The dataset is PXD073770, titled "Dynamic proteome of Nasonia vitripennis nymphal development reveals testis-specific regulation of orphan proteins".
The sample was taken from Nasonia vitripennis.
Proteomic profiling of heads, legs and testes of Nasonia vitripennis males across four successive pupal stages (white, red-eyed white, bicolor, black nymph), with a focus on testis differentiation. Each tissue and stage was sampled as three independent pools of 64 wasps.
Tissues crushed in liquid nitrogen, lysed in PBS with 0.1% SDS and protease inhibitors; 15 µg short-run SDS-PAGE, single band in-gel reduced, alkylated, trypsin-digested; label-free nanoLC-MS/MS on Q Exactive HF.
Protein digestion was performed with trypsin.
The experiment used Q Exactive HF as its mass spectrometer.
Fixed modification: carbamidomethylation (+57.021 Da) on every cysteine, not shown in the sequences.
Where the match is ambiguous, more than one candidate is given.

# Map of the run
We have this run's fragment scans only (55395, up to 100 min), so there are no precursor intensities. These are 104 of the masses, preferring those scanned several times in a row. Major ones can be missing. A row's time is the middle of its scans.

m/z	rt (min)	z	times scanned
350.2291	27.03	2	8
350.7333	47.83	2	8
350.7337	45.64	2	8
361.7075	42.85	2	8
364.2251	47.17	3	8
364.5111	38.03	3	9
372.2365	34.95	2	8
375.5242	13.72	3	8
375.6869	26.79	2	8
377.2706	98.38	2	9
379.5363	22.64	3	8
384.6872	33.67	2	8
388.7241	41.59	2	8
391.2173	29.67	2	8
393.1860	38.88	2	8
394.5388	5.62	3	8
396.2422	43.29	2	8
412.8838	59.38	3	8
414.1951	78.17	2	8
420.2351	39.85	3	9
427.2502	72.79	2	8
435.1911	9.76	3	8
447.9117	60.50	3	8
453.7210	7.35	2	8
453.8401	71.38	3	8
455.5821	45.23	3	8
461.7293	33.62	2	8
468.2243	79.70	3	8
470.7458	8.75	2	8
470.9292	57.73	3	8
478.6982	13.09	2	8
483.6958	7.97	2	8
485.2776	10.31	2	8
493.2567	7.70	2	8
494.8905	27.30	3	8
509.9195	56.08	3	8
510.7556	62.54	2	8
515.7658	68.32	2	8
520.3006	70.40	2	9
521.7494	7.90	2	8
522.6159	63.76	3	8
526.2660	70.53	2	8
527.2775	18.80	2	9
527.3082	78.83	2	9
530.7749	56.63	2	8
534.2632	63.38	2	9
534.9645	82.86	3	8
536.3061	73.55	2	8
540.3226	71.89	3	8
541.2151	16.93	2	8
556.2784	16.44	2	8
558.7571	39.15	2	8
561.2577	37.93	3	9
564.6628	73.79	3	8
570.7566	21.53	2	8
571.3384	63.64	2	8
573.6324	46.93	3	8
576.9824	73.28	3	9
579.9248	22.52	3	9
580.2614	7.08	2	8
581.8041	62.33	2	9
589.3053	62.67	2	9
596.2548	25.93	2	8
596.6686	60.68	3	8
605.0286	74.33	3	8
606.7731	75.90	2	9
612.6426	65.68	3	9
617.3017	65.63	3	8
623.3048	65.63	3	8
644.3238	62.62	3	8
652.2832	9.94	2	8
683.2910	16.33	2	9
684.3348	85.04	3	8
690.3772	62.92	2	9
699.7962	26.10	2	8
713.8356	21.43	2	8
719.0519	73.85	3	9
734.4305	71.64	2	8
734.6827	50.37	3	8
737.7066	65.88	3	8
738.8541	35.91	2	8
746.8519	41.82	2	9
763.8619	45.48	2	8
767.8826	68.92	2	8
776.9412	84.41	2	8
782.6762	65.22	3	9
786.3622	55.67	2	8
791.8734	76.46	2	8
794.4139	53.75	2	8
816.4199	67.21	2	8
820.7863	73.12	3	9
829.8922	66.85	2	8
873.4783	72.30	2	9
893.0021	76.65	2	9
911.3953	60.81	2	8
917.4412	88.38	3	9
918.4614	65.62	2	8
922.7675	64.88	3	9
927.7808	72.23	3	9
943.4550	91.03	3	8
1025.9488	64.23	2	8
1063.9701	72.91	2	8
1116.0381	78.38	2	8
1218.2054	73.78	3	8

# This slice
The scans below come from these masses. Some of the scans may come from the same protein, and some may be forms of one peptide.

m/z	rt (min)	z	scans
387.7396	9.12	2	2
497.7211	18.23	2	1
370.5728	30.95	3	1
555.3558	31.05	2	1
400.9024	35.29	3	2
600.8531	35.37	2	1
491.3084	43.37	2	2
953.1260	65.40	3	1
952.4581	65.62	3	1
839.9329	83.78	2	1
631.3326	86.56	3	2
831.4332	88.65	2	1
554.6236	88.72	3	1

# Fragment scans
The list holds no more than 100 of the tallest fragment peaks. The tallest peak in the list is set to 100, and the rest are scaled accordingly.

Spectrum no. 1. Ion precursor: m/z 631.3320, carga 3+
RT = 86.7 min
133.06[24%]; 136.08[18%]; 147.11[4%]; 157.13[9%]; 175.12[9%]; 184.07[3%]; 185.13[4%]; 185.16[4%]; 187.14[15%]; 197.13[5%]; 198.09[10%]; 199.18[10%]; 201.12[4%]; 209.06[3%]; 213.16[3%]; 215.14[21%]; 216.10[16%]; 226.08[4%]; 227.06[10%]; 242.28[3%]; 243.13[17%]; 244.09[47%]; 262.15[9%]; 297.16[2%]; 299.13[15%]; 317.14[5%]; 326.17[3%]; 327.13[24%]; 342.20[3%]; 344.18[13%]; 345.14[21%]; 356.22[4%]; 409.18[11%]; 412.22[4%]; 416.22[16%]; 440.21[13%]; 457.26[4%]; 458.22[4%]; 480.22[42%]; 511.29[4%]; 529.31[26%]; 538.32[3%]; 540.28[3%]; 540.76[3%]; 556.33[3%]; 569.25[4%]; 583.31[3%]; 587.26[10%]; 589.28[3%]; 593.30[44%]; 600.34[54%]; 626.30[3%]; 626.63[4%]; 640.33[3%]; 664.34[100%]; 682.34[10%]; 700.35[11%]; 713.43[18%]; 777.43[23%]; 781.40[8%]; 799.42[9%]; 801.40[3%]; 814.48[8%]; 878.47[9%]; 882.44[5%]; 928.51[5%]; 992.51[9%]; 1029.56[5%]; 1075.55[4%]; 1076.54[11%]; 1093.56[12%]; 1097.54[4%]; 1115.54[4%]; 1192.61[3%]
Candidate: DQTIELVTNTLALAM(+15.99)SR [firm]
Source protein: proteasome endopeptidase complex (100120560, A0A7M7LLJ9)
Fragment ions: 157.13 -> internal LA-CO, 175.12 -> y1, 185.13 -> internal LA, 185.16 -> internal LV-CO, 187.14 -> internal TI-CO, 197.13 -> internal TI-H2O, 201.12 -> internal VT, 213.16 -> internal LV, 215.14 -> internal TI, 216.10 -> a2, 226.08 -> b2-H2O, 227.06 -> b2-NH3, 243.13 -> internal IE, 244.09 -> b2, 262.15 -> y2, 297.16 -> y5 2+, 317.14 -> a3, 326.17 -> internal TIE-H2O, 327.13 -> b3-H2O, 344.18 -> internal TIE, 345.14 -> b3, 356.22 -> internal IEL, 409.18 -> y3, 416.22 -> y4-CH4SO, 440.21 -> b4-H2O, 457.26 -> internal TIEL, 458.22 -> b4, 480.22 -> y4, 529.31 -> y5-CH4SO, 569.25 -> b5-H2O, 587.26 -> b5, 593.30 -> y5, 600.34 -> y6-CH4SO, 664.34 -> y6, 682.34 -> b6-H2O, 700.35 -> b6, 713.43 -> y7-CH4SO, 777.43 -> y7, 781.40 -> b7-H2O, 799.42 -> b7, 814.48 -> y8-CH4SO, 878.47 -> y8, 882.44 -> b8-H2O, 928.51 -> y9-CH4SO, 992.51 -> y9, 1029.56 -> y10-CH4SO, 1075.55 -> y10-H2O, 1076.54 -> y10-NH3, 1093.56 -> y10, 1097.54 -> b10-H2O, 1115.54 -> b10, 1192.61 -> y11

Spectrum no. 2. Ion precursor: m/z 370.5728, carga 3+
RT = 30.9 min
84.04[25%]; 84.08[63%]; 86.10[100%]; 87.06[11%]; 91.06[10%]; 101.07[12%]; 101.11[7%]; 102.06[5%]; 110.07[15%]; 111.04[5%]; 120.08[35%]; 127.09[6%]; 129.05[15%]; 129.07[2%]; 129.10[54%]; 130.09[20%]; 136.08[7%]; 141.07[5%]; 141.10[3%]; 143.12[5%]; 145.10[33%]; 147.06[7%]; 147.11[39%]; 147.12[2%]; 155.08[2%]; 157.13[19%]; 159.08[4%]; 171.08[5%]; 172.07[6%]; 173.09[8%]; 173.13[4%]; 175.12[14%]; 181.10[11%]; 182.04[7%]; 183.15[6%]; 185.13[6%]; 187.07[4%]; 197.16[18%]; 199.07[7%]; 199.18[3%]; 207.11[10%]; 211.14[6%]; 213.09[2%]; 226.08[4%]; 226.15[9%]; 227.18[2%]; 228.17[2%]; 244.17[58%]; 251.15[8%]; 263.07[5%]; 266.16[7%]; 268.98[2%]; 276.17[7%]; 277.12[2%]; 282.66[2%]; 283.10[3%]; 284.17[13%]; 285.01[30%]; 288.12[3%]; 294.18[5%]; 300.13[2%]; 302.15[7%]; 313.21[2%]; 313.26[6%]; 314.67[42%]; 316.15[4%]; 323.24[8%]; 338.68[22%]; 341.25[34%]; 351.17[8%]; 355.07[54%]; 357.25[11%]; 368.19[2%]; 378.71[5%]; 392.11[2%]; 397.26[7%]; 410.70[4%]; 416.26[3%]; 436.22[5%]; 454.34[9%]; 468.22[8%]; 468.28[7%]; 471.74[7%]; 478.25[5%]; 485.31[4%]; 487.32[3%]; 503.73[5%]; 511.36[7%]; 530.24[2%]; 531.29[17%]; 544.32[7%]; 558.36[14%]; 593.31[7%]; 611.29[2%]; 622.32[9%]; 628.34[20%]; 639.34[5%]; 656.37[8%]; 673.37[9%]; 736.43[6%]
Candidate: KVILGNQLPK [firm]
Source protein: proteasome endopeptidase complex (100120560, A0A7M7LLJ9)
Fragment ions: 84.04 -> imm Q-NH3, 84.08 -> imm K-NH3, 86.10 -> imm L/I, 87.06 -> imm N, 101.07 -> imm Q, 101.11 -> a1, 129.10 -> y1-H2O, 130.09 -> y1-NH3, 147.11 -> y1, 211.14 -> b2-NH3, 226.15 -> y2-H2O, 228.17 -> b2, 244.17 -> y2, 300.13 -> internal GNQ, 313.26 -> a3, 323.24 -> b3-H2O, 341.25 -> b3, 357.25 -> y3, 454.34 -> b4, 468.28 -> y4-NH3, 485.31 -> y4, 511.36 -> b5, 639.34 -> y6-NH3, 656.37 -> y6, 736.43 -> b7-NH3
Further peaks fit a co-eluting peptide: TADM(+15.99)EFLHK/3 at m/z 369.84, with 173.09 -> b2, 284.17 -> y2, 288.12 -> b3, 397.26 -> y3, 544.32 -> y4, 673.37 -> y5

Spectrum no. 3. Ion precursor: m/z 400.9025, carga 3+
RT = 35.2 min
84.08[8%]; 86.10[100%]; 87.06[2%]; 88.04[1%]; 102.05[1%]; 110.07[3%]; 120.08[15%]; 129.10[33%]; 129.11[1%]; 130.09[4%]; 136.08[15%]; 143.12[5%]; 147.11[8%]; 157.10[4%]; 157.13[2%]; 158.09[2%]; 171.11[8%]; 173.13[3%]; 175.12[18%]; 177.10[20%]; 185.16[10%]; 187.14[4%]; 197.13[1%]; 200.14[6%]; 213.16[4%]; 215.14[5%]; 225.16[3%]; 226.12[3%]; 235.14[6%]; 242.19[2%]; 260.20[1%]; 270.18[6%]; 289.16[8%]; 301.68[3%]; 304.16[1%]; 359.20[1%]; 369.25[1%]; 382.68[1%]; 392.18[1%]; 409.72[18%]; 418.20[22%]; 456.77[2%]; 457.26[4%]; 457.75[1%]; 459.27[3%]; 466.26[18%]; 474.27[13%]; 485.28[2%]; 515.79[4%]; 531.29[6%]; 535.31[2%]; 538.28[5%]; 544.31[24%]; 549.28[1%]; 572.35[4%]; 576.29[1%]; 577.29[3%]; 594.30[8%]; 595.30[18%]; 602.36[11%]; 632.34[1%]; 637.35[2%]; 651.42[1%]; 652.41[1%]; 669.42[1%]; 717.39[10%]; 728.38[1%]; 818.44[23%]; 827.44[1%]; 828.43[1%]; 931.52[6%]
Candidate: LGVITDKGIER [firm]
Source protein: proteasome endopeptidase complex (100120560, A0A7M7LLJ9)
Fragment ions: 84.08 -> imm K-NH3, 86.10 -> imm L/I, 88.04 -> imm D, 102.05 -> imm E, 129.10 -> internal GV-CO, 129.11 -> imm R, 143.12 -> a2, 157.10 -> internal GV, 158.09 -> y1-NH3, 171.11 -> b2, 175.12 -> y1, 185.16 -> internal VI-CO, 187.14 -> internal IT-CO, 197.13 -> internal IT-H2O, 213.16 -> internal VI, 215.14 -> internal IT, 242.19 -> a3, 270.18 -> b3, 301.68 -> y5 2+, 304.16 -> y2, 359.20 -> y6 2+, 409.72 -> y7 2+, 457.26 -> y8-H2O 2+, 457.75 -> y8-NH3 2+, 466.26 -> y8 2+, 474.27 -> y4, 515.79 -> y9 2+, 535.31 -> y10-H2O 2+, 544.31 -> y10 2+, 602.36 -> y5, 717.39 -> y6, 818.44 -> y7, 931.52 -> y8

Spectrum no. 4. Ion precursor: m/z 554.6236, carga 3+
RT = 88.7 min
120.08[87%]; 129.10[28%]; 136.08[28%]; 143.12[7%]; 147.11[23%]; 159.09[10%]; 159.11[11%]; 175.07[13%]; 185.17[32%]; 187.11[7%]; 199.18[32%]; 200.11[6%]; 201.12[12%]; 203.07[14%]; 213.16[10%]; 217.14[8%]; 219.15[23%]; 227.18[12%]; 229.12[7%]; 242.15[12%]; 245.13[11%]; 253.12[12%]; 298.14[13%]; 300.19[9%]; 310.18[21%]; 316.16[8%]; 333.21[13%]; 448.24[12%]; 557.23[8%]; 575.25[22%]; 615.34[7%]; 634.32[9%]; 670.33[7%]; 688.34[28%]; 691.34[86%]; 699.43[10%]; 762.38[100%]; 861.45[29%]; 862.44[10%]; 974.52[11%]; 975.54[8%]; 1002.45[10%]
Candidate: DSLMAGILVAGWDSVK [firm]
Source protein: proteasome endopeptidase complex (100120560, A0A7M7LLJ9)
Fragment ions: 129.10 -> y1-H2O, 147.11 -> y1, 159.09 -> imm W, 159.11 -> internal SV-CO, 175.07 -> a2, 185.17 -> internal LV-CO, 187.11 -> internal SV, 199.18 -> internal IL-CO, 201.12 -> internal SL, 203.07 -> b2, 213.16 -> internal LV, 227.18 -> internal IL, 242.15 -> internal AGI, 298.14 -> b3-H2O, 333.21 -> y3, 448.24 -> y4, 575.25 -> b6, 634.32 -> y5, 688.34 -> b7, 691.34 -> y6, 762.38 -> y7, 861.45 -> y8, 974.52 -> y9

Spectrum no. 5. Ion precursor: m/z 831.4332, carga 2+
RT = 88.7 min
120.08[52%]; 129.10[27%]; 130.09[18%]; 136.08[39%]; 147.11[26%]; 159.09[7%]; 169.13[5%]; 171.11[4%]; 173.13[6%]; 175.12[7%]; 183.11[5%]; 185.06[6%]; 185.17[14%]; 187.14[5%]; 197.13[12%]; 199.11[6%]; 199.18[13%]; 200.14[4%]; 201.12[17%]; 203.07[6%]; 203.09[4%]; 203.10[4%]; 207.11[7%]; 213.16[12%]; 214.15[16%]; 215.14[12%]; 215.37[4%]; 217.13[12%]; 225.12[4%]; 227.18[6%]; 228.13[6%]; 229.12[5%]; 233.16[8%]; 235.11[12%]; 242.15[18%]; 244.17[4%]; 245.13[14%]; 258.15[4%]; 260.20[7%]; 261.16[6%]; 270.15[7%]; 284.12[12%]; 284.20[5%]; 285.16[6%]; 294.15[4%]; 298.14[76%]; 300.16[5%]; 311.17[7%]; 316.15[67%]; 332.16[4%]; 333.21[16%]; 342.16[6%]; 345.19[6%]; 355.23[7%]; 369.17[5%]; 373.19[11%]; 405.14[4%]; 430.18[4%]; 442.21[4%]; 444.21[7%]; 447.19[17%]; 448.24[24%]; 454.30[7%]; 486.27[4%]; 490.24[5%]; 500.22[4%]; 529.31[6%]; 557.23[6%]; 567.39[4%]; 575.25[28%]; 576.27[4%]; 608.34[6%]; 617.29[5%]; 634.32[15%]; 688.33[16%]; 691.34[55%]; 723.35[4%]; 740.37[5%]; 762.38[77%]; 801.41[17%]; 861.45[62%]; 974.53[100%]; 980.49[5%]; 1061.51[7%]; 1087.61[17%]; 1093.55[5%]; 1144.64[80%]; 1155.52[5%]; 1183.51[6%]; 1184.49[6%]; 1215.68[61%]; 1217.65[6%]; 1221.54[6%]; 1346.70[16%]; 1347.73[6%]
Same neutral mass as scan 4, at another charge and at about the same time. The peaks in common include scan 4's y1, y3, y4, y5, y6, y7, y8 and y9.
Candidate: DSLMAGILVAGWDSVK [firm]
Source protein: proteasome endopeptidase complex (100120560, A0A7M7LLJ9)
Fragment ions: 129.10 -> y1-H2O, 130.09 -> y1-NH3, 147.11 -> y1, 159.09 -> imm W, 171.11 -> internal GI, 173.13 -> internal SL-CO, 183.11 -> internal SL-H2O, 185.06 -> b2-H2O, 185.17 -> internal LV-CO, 199.18 -> internal IL-CO, 201.12 -> internal SL, 203.07 -> b2, 203.09 -> internal MA, 213.16 -> internal LV, 227.18 -> internal IL, 228.13 -> internal VAG, 242.15 -> internal AGI, 284.20 -> internal GIL, 298.14 -> b3-H2O, 316.15 -> b3, 332.16 -> internal SLM, 333.21 -> y3, 355.23 -> internal AGIL, 373.19 -> internal LMAG, 447.19 -> b4, 448.24 -> y4, 500.22 -> b5-H2O, 557.23 -> b6-H2O, 575.25 -> b6, 608.34 -> y12 2+, 617.29 -> y5-NH3, 634.32 -> y5, 688.33 -> b7, 691.34 -> y6, 762.38 -> y7, 801.41 -> b8, 861.45 -> y8, 974.53 -> y9, 1087.61 -> y10, 1144.64 -> y11, 1215.68 -> y12, 1346.70 -> y13

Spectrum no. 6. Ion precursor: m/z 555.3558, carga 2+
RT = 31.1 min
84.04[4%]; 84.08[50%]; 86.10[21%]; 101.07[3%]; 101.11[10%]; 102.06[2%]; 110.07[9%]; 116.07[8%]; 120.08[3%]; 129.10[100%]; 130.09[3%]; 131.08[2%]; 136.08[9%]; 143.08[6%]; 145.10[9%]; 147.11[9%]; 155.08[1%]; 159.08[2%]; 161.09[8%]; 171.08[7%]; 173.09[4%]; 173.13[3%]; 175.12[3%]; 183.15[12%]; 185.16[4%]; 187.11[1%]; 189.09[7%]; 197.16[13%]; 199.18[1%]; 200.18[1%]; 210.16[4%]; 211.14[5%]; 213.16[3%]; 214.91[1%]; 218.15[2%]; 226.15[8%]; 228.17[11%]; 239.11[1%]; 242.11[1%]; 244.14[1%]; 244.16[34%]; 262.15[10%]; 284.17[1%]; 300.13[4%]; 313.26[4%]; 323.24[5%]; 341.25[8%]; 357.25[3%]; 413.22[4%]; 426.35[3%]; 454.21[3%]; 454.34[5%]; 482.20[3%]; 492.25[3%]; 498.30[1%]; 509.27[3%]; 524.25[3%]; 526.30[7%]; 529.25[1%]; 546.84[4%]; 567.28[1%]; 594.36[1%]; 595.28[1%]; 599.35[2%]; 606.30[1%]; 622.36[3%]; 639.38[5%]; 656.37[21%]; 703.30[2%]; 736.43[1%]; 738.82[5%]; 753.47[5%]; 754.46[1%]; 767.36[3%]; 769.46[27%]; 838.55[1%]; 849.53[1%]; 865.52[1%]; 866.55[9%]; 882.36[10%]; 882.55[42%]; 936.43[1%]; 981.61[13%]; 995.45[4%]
Same neutral mass as scan 2, at another charge and at about the same time. Recurring here: scan 2's b2, b3, b4, y1, y2, y3 and y6.
Candidate: KVILGNQLPK [firm]
Source protein: proteasome endopeptidase complex (100120560, A0A7M7LLJ9)
Fragment ions: 84.04 -> imm Q-NH3, 84.08 -> imm K-NH3, 86.10 -> imm L/I, 101.07 -> imm Q, 101.11 -> a1, 129.10 -> y1-H2O, 130.09 -> y1-NH3, 147.11 -> y1, 185.16 -> internal VI-CO, 200.18 -> a2, 210.16 -> b2-H2O, 211.14 -> b2-NH3, 213.16 -> internal VI, 226.15 -> y2-H2O, 228.17 -> b2, 244.16 -> y2, 300.13 -> internal GNQ, 313.26 -> a3, 323.24 -> b3-H2O, 341.25 -> b3, 357.25 -> y3, 413.22 -> internal LGNQ, 426.35 -> a4, 454.34 -> b4, 546.84 -> parent-NH3 2+, 599.35 -> y5, 656.37 -> y6, 736.43 -> b7-NH3, 753.47 -> b7, 769.46 -> y7, 838.55 -> a8, 849.53 -> b8-NH3, 865.52 -> y8-NH3, 866.55 -> b8, 882.55 -> y8, 981.61 -> y9

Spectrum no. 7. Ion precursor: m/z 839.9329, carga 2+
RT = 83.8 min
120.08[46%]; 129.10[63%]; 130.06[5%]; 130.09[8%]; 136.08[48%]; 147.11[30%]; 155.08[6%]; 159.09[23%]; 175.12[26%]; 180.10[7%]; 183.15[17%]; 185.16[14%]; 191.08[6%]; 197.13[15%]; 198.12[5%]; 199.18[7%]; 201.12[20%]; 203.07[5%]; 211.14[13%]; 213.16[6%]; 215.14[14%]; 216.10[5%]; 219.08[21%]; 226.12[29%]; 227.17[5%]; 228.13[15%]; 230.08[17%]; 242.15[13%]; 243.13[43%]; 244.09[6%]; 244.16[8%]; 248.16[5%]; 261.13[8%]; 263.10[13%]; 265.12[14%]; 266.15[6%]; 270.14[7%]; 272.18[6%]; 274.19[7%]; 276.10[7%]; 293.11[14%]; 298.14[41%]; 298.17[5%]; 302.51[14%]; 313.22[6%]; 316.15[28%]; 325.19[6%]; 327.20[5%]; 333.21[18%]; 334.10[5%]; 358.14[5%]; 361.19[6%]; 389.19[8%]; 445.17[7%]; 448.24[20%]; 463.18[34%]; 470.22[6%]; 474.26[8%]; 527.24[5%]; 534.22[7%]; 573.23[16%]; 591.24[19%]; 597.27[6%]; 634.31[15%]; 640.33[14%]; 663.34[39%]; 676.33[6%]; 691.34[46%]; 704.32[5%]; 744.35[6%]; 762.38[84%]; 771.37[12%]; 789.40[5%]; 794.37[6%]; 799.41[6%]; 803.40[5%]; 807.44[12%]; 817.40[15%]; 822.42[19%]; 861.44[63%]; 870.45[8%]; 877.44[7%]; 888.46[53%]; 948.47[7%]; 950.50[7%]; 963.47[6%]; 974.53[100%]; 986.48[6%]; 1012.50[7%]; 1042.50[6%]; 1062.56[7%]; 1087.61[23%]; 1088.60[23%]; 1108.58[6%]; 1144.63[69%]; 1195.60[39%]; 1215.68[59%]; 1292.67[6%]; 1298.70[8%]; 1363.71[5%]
Candidate: DSLM(+15.99)AGILVAGWDSVK at M+1 [firm]
Source protein: proteasome endopeptidase complex (100120560, A0A7M7LLJ9)
Fragment ions: 129.10 -> y1-H2O, 130.09 -> y1-NH3, 147.11 -> y1, 159.09 -> imm W, 185.16 -> internal LV-CO, 191.08 -> internal M(+15.99)A-CO, 199.18 -> internal IL-CO, 201.12 -> internal SL, 203.07 -> b2, 213.16 -> internal LV, 219.08 -> internal M(+15.99)A, 227.17 -> internal IL, 228.13 -> internal VAG, 242.15 -> internal AGI, 261.13 -> internal LM(+15.99), 276.10 -> internal M(+15.99)AG, 298.14 -> b3-H2O, 316.15 -> b3, 333.21 -> y3, 389.19 -> internal LM(+15.99)AG, 445.17 -> b4-H2O, 448.24 -> y4, 463.18 -> b4, 527.24 -> b6-CH4SO, 534.22 -> b5, 573.23 -> b6-H2O, 591.24 -> b6, 634.31 -> y5, 640.33 -> b7-CH4SO, 676.33 -> a7, 691.34 -> y6, 704.32 -> b7, 762.38 -> y7, 799.41 -> b8-H2O, 817.40 -> b8, 861.44 -> y8, 974.53 -> y9, 1087.61 -> y10, 1144.63 -> y11, 1215.68 -> y12, 1298.70 -> y13-CH4SO

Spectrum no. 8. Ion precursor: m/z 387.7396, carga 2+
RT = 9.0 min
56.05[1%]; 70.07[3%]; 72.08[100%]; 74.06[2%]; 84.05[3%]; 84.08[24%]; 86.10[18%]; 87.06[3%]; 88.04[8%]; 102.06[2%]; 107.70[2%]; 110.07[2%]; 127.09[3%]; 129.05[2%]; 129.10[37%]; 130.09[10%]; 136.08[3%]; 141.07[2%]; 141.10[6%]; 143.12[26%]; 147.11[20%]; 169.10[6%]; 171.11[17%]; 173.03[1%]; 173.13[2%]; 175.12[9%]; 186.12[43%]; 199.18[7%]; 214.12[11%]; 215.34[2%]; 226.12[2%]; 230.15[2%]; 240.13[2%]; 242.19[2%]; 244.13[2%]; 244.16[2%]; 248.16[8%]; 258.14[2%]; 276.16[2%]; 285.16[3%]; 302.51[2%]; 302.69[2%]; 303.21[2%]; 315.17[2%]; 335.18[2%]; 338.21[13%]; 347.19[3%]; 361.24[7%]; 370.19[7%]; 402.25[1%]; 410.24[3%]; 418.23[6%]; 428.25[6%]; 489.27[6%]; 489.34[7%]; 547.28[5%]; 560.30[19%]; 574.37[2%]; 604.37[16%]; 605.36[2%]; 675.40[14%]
Candidate: VADKLTK [firm]
Source protein: proteasome endopeptidase complex (100120560, A0A7M7LLJ9)
Fragment ions: 72.08 -> imm V, 74.06 -> imm T, 84.08 -> imm K-NH3, 86.10 -> imm L/I, 88.04 -> imm D, 129.10 -> y1-H2O, 130.09 -> y1-NH3, 143.12 -> a2, 147.11 -> y1, 171.11 -> b2, 230.15 -> y2-H2O, 242.19 -> internal KL, 244.13 -> internal DK, 248.16 -> y2, 258.14 -> a3, 302.69 -> y5 2+, 315.17 -> internal ADK, 338.21 -> y6 2+, 361.24 -> y3, 489.34 -> y4, 604.37 -> y5, 675.40 -> y6
Further peaks fit a co-eluting peptide: NVAAAAEK/2 at m/z 387.21, with 214.12 -> b2, 276.16 -> y2, 285.16 -> b3, 347.19 -> y3, 418.23 -> y4, 489.27 -> y5, 560.30 -> y6

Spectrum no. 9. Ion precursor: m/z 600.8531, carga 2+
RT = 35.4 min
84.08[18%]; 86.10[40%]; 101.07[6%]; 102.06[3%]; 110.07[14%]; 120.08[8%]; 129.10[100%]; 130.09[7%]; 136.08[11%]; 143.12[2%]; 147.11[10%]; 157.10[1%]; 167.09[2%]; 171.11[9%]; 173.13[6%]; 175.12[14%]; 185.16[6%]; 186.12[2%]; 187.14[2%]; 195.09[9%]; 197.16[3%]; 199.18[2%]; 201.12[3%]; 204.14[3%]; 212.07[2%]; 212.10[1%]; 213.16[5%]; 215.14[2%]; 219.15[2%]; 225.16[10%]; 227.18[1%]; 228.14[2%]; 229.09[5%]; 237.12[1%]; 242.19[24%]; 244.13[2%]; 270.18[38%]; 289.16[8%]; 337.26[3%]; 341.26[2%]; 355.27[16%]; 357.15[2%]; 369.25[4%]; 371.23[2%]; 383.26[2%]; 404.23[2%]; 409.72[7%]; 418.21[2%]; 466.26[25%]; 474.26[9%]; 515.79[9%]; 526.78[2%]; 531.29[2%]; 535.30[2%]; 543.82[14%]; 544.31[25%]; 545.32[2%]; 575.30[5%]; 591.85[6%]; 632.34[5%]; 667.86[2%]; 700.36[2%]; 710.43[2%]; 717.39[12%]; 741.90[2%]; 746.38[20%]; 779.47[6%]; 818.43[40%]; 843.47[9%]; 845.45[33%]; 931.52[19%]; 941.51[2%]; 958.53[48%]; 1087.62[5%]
Same neutral mass as scan 3, in a different charge state and at about the same time. The peaks in common include that scan's y4, y6, y7, y7 2+, y8, y8 2+, y9 2+ and y10 2+.
Candidate: LGVITDKGIER [firm]
Source protein: proteasome endopeptidase complex (100120560, A0A7M7LLJ9)
Fragment ions: 84.08 -> imm K-NH3, 86.10 -> imm L/I, 102.06 -> imm E, 143.12 -> a2, 171.11 -> b2, 175.12 -> y1, 242.19 -> a3, 270.18 -> b3, 371.23 -> internal GVIT, 383.26 -> b4, 409.72 -> y7 2+, 466.26 -> y8 2+, 474.26 -> y4, 515.79 -> y9 2+, 535.30 -> y10-H2O 2+, 544.31 -> y10 2+, 591.85 -> parent-H2O 2+, 700.36 -> y6-NH3, 717.39 -> y6, 818.43 -> y7, 931.52 -> y8
Further peaks fit a co-eluting peptide: IKIVNTLENR/2 at m/z 600.36, with 289.16 -> y2, 355.27 -> b3, 418.21 -> y3, 531.29 -> y4, 632.34 -> y5, 746.38 -> y6, 845.45 -> y7, 958.53 -> y8

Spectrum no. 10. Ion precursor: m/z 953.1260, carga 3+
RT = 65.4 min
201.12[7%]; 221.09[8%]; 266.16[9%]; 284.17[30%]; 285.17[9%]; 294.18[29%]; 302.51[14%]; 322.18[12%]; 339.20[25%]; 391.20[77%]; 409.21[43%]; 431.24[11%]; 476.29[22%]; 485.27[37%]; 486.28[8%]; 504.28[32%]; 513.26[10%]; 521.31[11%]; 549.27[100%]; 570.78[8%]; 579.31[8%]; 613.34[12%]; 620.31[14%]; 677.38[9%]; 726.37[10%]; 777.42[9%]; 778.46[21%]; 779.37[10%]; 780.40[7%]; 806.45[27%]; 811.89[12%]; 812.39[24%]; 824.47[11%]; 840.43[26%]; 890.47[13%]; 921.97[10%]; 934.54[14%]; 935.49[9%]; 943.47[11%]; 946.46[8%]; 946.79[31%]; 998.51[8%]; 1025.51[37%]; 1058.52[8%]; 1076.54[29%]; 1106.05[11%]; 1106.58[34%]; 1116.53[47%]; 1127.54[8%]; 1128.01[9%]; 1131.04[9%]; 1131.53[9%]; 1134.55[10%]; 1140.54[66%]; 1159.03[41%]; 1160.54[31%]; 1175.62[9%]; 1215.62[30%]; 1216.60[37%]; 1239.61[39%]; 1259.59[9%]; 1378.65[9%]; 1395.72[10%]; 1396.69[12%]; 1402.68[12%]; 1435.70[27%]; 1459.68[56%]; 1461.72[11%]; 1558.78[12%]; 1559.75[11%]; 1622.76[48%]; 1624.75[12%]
Candidate: QPISIGGSGSSYVYGYVDANYKPGM(+15.99)TK at M+2 [fair]; or QPISIGGSGSSYVYGYVDANYKP(+15.99)GMTK at M+2 [speculative]
These differ only in where the modification sits.
Source protein: proteasome endopeptidase complex (100120560, A0A7M7LLJ9)
Fragment ions, assuming the first: 201.12 -> internal IS, 221.09 -> internal YG, 322.18 -> b3-NH3, 339.20 -> b3, 409.21 -> b4-NH3, 485.27 -> y5-CH4SO, 513.26 -> y9 2+, 521.31 -> b5-H2O, 549.27 -> y5, 570.78 -> y10 2+, 579.31 -> b6-NH3, 620.31 -> y11 2+, 677.38 -> y6, 780.40 -> b9-NH3, 811.89 -> y14 2+, 812.39 -> y14 2+ iso1, 840.43 -> y7, 890.47 -> y8-CH4SO, 946.46 -> parent-H2O 3+, 946.79 -> parent-NH3 3+, 1025.51 -> y9, 1076.54 -> y10-CH4SO, 1116.53 -> b12-H2O, 1134.55 -> b12, 1140.54 -> y10, 1159.03 -> y22 2+, 1175.62 -> y11-CH4SO, 1215.62 -> b13-H2O, 1216.60 -> b13-NH3, 1239.61 -> y11, 1378.65 -> b14-H2O, 1396.69 -> b14, 1402.68 -> y12, 1435.70 -> b15-H2O, 1459.68 -> y13, 1622.76 -> y14

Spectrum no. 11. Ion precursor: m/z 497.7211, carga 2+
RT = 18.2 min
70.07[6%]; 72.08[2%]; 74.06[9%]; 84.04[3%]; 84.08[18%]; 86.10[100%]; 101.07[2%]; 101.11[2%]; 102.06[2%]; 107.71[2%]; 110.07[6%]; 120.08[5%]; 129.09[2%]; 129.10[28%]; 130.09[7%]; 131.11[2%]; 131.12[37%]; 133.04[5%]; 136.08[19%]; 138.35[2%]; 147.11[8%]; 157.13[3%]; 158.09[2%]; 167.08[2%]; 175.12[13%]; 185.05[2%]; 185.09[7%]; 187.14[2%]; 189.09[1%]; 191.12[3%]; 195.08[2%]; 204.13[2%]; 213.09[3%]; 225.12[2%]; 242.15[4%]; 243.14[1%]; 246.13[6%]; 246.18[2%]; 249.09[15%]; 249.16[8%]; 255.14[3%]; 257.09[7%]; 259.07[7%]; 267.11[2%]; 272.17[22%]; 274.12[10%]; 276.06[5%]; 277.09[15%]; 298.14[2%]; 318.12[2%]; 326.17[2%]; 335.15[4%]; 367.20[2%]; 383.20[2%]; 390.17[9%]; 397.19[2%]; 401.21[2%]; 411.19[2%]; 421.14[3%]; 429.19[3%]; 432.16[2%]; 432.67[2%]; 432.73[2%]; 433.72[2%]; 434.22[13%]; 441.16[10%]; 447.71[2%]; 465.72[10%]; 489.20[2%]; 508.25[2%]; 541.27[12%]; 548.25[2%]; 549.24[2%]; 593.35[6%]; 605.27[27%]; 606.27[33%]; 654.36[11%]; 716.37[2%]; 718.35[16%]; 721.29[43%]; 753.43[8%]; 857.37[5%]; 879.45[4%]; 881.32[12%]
Candidate: M(+15.99)ELGM(+15.99)EPR [firm]
Source protein: proteasome endopeptidase complex (100120560, A0A7M7LLJ9)
Fragment ions: 70.07 -> imm P, 84.04 -> imm E-H2O, 86.10 -> imm L/I, 102.06 -> imm E, 158.09 -> y1-NH3, 175.12 -> y1, 213.09 -> b2-CH4SO, 249.09 -> a2, 255.14 -> y2-NH3, 259.07 -> b2-H2O, 272.17 -> y2, 277.09 -> b2, 326.17 -> b3-CH4SO, 383.20 -> y3-H2O, 390.17 -> b3, 401.21 -> y3, 465.72 -> parent-CH4SO 2+, 489.20 -> parent-NH3 2+, 541.27 -> y5-CH4SO, 548.25 -> y4, 605.27 -> y5, 718.35 -> y6
Further peaks fit a co-eluting peptide: LCDGDVCR/2 at m/z 497.71, with 274.12 -> b2, 335.15 -> y2, 434.22 -> y3, 549.24 -> y4, 606.27 -> y5, 721.29 -> y6, 881.32 -> y7

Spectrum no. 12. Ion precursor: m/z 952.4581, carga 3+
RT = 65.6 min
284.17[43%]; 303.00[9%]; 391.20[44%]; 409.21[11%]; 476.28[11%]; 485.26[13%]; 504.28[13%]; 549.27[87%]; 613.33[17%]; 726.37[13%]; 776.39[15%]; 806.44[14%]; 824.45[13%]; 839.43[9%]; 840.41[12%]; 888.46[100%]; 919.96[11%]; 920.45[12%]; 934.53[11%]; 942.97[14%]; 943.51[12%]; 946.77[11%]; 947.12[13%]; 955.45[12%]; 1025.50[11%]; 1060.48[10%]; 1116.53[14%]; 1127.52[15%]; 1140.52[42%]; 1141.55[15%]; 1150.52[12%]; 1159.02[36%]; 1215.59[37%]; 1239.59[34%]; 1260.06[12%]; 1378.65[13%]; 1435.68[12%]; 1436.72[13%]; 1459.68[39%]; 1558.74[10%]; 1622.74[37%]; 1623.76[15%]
Candidate: QPISIGGSGSSYVYGYVDANYKPGM(+15.99)TK [good]
Source protein: proteasome endopeptidase complex (100120560, A0A7M7LLJ9)
Fragment ions: 409.21 -> b4-NH3, 485.26 -> y5-CH4SO, 549.27 -> y5, 946.77 -> parent-NH3 3+, 1025.50 -> y9, 1116.53 -> b12-H2O, 1140.52 -> y10, 1159.02 -> y22 2+, 1215.59 -> b13-H2O, 1239.59 -> y11, 1378.65 -> b14-H2O, 1435.68 -> b15-H2O, 1459.68 -> y13, 1558.74 -> y14-CH4SO, 1622.74 -> y14

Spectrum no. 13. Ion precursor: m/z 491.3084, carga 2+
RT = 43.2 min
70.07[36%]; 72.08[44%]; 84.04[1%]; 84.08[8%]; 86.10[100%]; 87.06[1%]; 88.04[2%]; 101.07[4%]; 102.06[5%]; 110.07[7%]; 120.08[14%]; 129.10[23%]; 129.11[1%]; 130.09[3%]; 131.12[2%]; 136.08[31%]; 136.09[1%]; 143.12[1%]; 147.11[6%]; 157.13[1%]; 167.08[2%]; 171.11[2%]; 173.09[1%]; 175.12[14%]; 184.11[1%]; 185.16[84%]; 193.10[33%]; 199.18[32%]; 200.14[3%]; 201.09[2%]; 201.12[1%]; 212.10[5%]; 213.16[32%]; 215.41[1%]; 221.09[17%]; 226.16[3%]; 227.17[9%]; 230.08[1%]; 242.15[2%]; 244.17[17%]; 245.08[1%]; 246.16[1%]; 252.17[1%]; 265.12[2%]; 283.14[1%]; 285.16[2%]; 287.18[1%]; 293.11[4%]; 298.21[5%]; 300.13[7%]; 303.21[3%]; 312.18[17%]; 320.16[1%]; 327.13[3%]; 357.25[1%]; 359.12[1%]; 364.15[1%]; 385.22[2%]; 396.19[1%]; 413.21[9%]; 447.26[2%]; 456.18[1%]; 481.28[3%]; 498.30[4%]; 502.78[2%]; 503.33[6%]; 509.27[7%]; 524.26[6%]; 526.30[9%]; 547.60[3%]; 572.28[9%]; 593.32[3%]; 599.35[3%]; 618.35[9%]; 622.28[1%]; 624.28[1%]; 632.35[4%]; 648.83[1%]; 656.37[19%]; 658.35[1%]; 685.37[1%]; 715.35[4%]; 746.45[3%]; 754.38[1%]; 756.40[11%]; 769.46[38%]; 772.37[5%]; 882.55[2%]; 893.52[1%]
Relative to scan 2, this peptide measures about 128.09 Da lighter. Recurring here: scan 2's y1, y2, y3 and y6. Moved by the same mass: scan 2's b3 to 213.16 (b2 here).
Candidate: VILGNQLPK [firm]
Source protein: proteasome endopeptidase complex (100120560, A0A7M7LLJ9)
Fragment ions: 70.07 -> imm P, 72.08 -> imm V, 84.04 -> imm Q-NH3, 84.08 -> imm K-NH3, 86.10 -> imm L/I, 87.06 -> imm N, 101.07 -> imm Q, 129.10 -> y1-H2O, 130.09 -> y1-NH3, 143.12 -> internal LG-CO, 147.11 -> y1, 171.11 -> internal LG, 185.16 -> a2, 199.18 -> internal IL-CO, 213.16 -> b2, 226.16 -> y2-H2O, 227.17 -> internal IL, 242.15 -> internal QL, 244.17 -> y2, 285.16 -> internal LGN, 300.13 -> internal GNQ, 357.25 -> y3, 413.21 -> internal LGNQ, 599.35 -> y5, 656.37 -> y6, 769.46 -> y7, 882.55 -> y8

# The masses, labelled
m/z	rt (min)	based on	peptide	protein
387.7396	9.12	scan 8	VADKLTK	proteasome endopeptidase complex (A0A7M7LLJ9)
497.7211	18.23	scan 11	M(+15.99)ELGM(+15.99)EPR	proteasome endopeptidase complex (A0A7M7LLJ9)
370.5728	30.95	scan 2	KVILGNQLPK	proteasome endopeptidase complex (A0A7M7LLJ9)
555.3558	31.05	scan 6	KVILGNQLPK	proteasome endopeptidase complex (A0A7M7LLJ9)
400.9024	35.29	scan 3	LGVITDKGIER	proteasome endopeptidase complex (A0A7M7LLJ9)
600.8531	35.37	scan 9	LGVITDKGIER	proteasome endopeptidase complex (A0A7M7LLJ9)
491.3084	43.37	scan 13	VILGNQLPK	proteasome endopeptidase complex (A0A7M7LLJ9)
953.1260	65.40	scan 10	QPISIGGSGSSYVYGYVDANYKPGM(+15.99)TK at M+2 (site uncertain)	proteasome endopeptidase complex (A0A7M7LLJ9)
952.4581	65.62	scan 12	QPISIGGSGSSYVYGYVDANYKPGM(+15.99)TK	proteasome endopeptidase complex (A0A7M7LLJ9)
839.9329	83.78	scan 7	DSLM(+15.99)AGILVAGWDSVK at M+1	proteasome endopeptidase complex (A0A7M7LLJ9)
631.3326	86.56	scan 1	DQTIELVTNTLALAM(+15.99)SR	proteasome endopeptidase complex (A0A7M7LLJ9)
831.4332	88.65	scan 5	DSLMAGILVAGWDSVK	proteasome endopeptidase complex (A0A7M7LLJ9)
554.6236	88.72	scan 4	DSLMAGILVAGWDSVK	proteasome endopeptidase complex (A0A7M7LLJ9)

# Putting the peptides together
- Scans 1, 2, 3, 4, 5, 6, 7, 8, 9, 10, 11, 12 and 13: 8 peptides of proteasome endopeptidase complex (100120560, A0A7M7LLJ9). These scans cover residues 61-67, 99-106, 123-138, 154-197 and 207-227 of its 231 residues.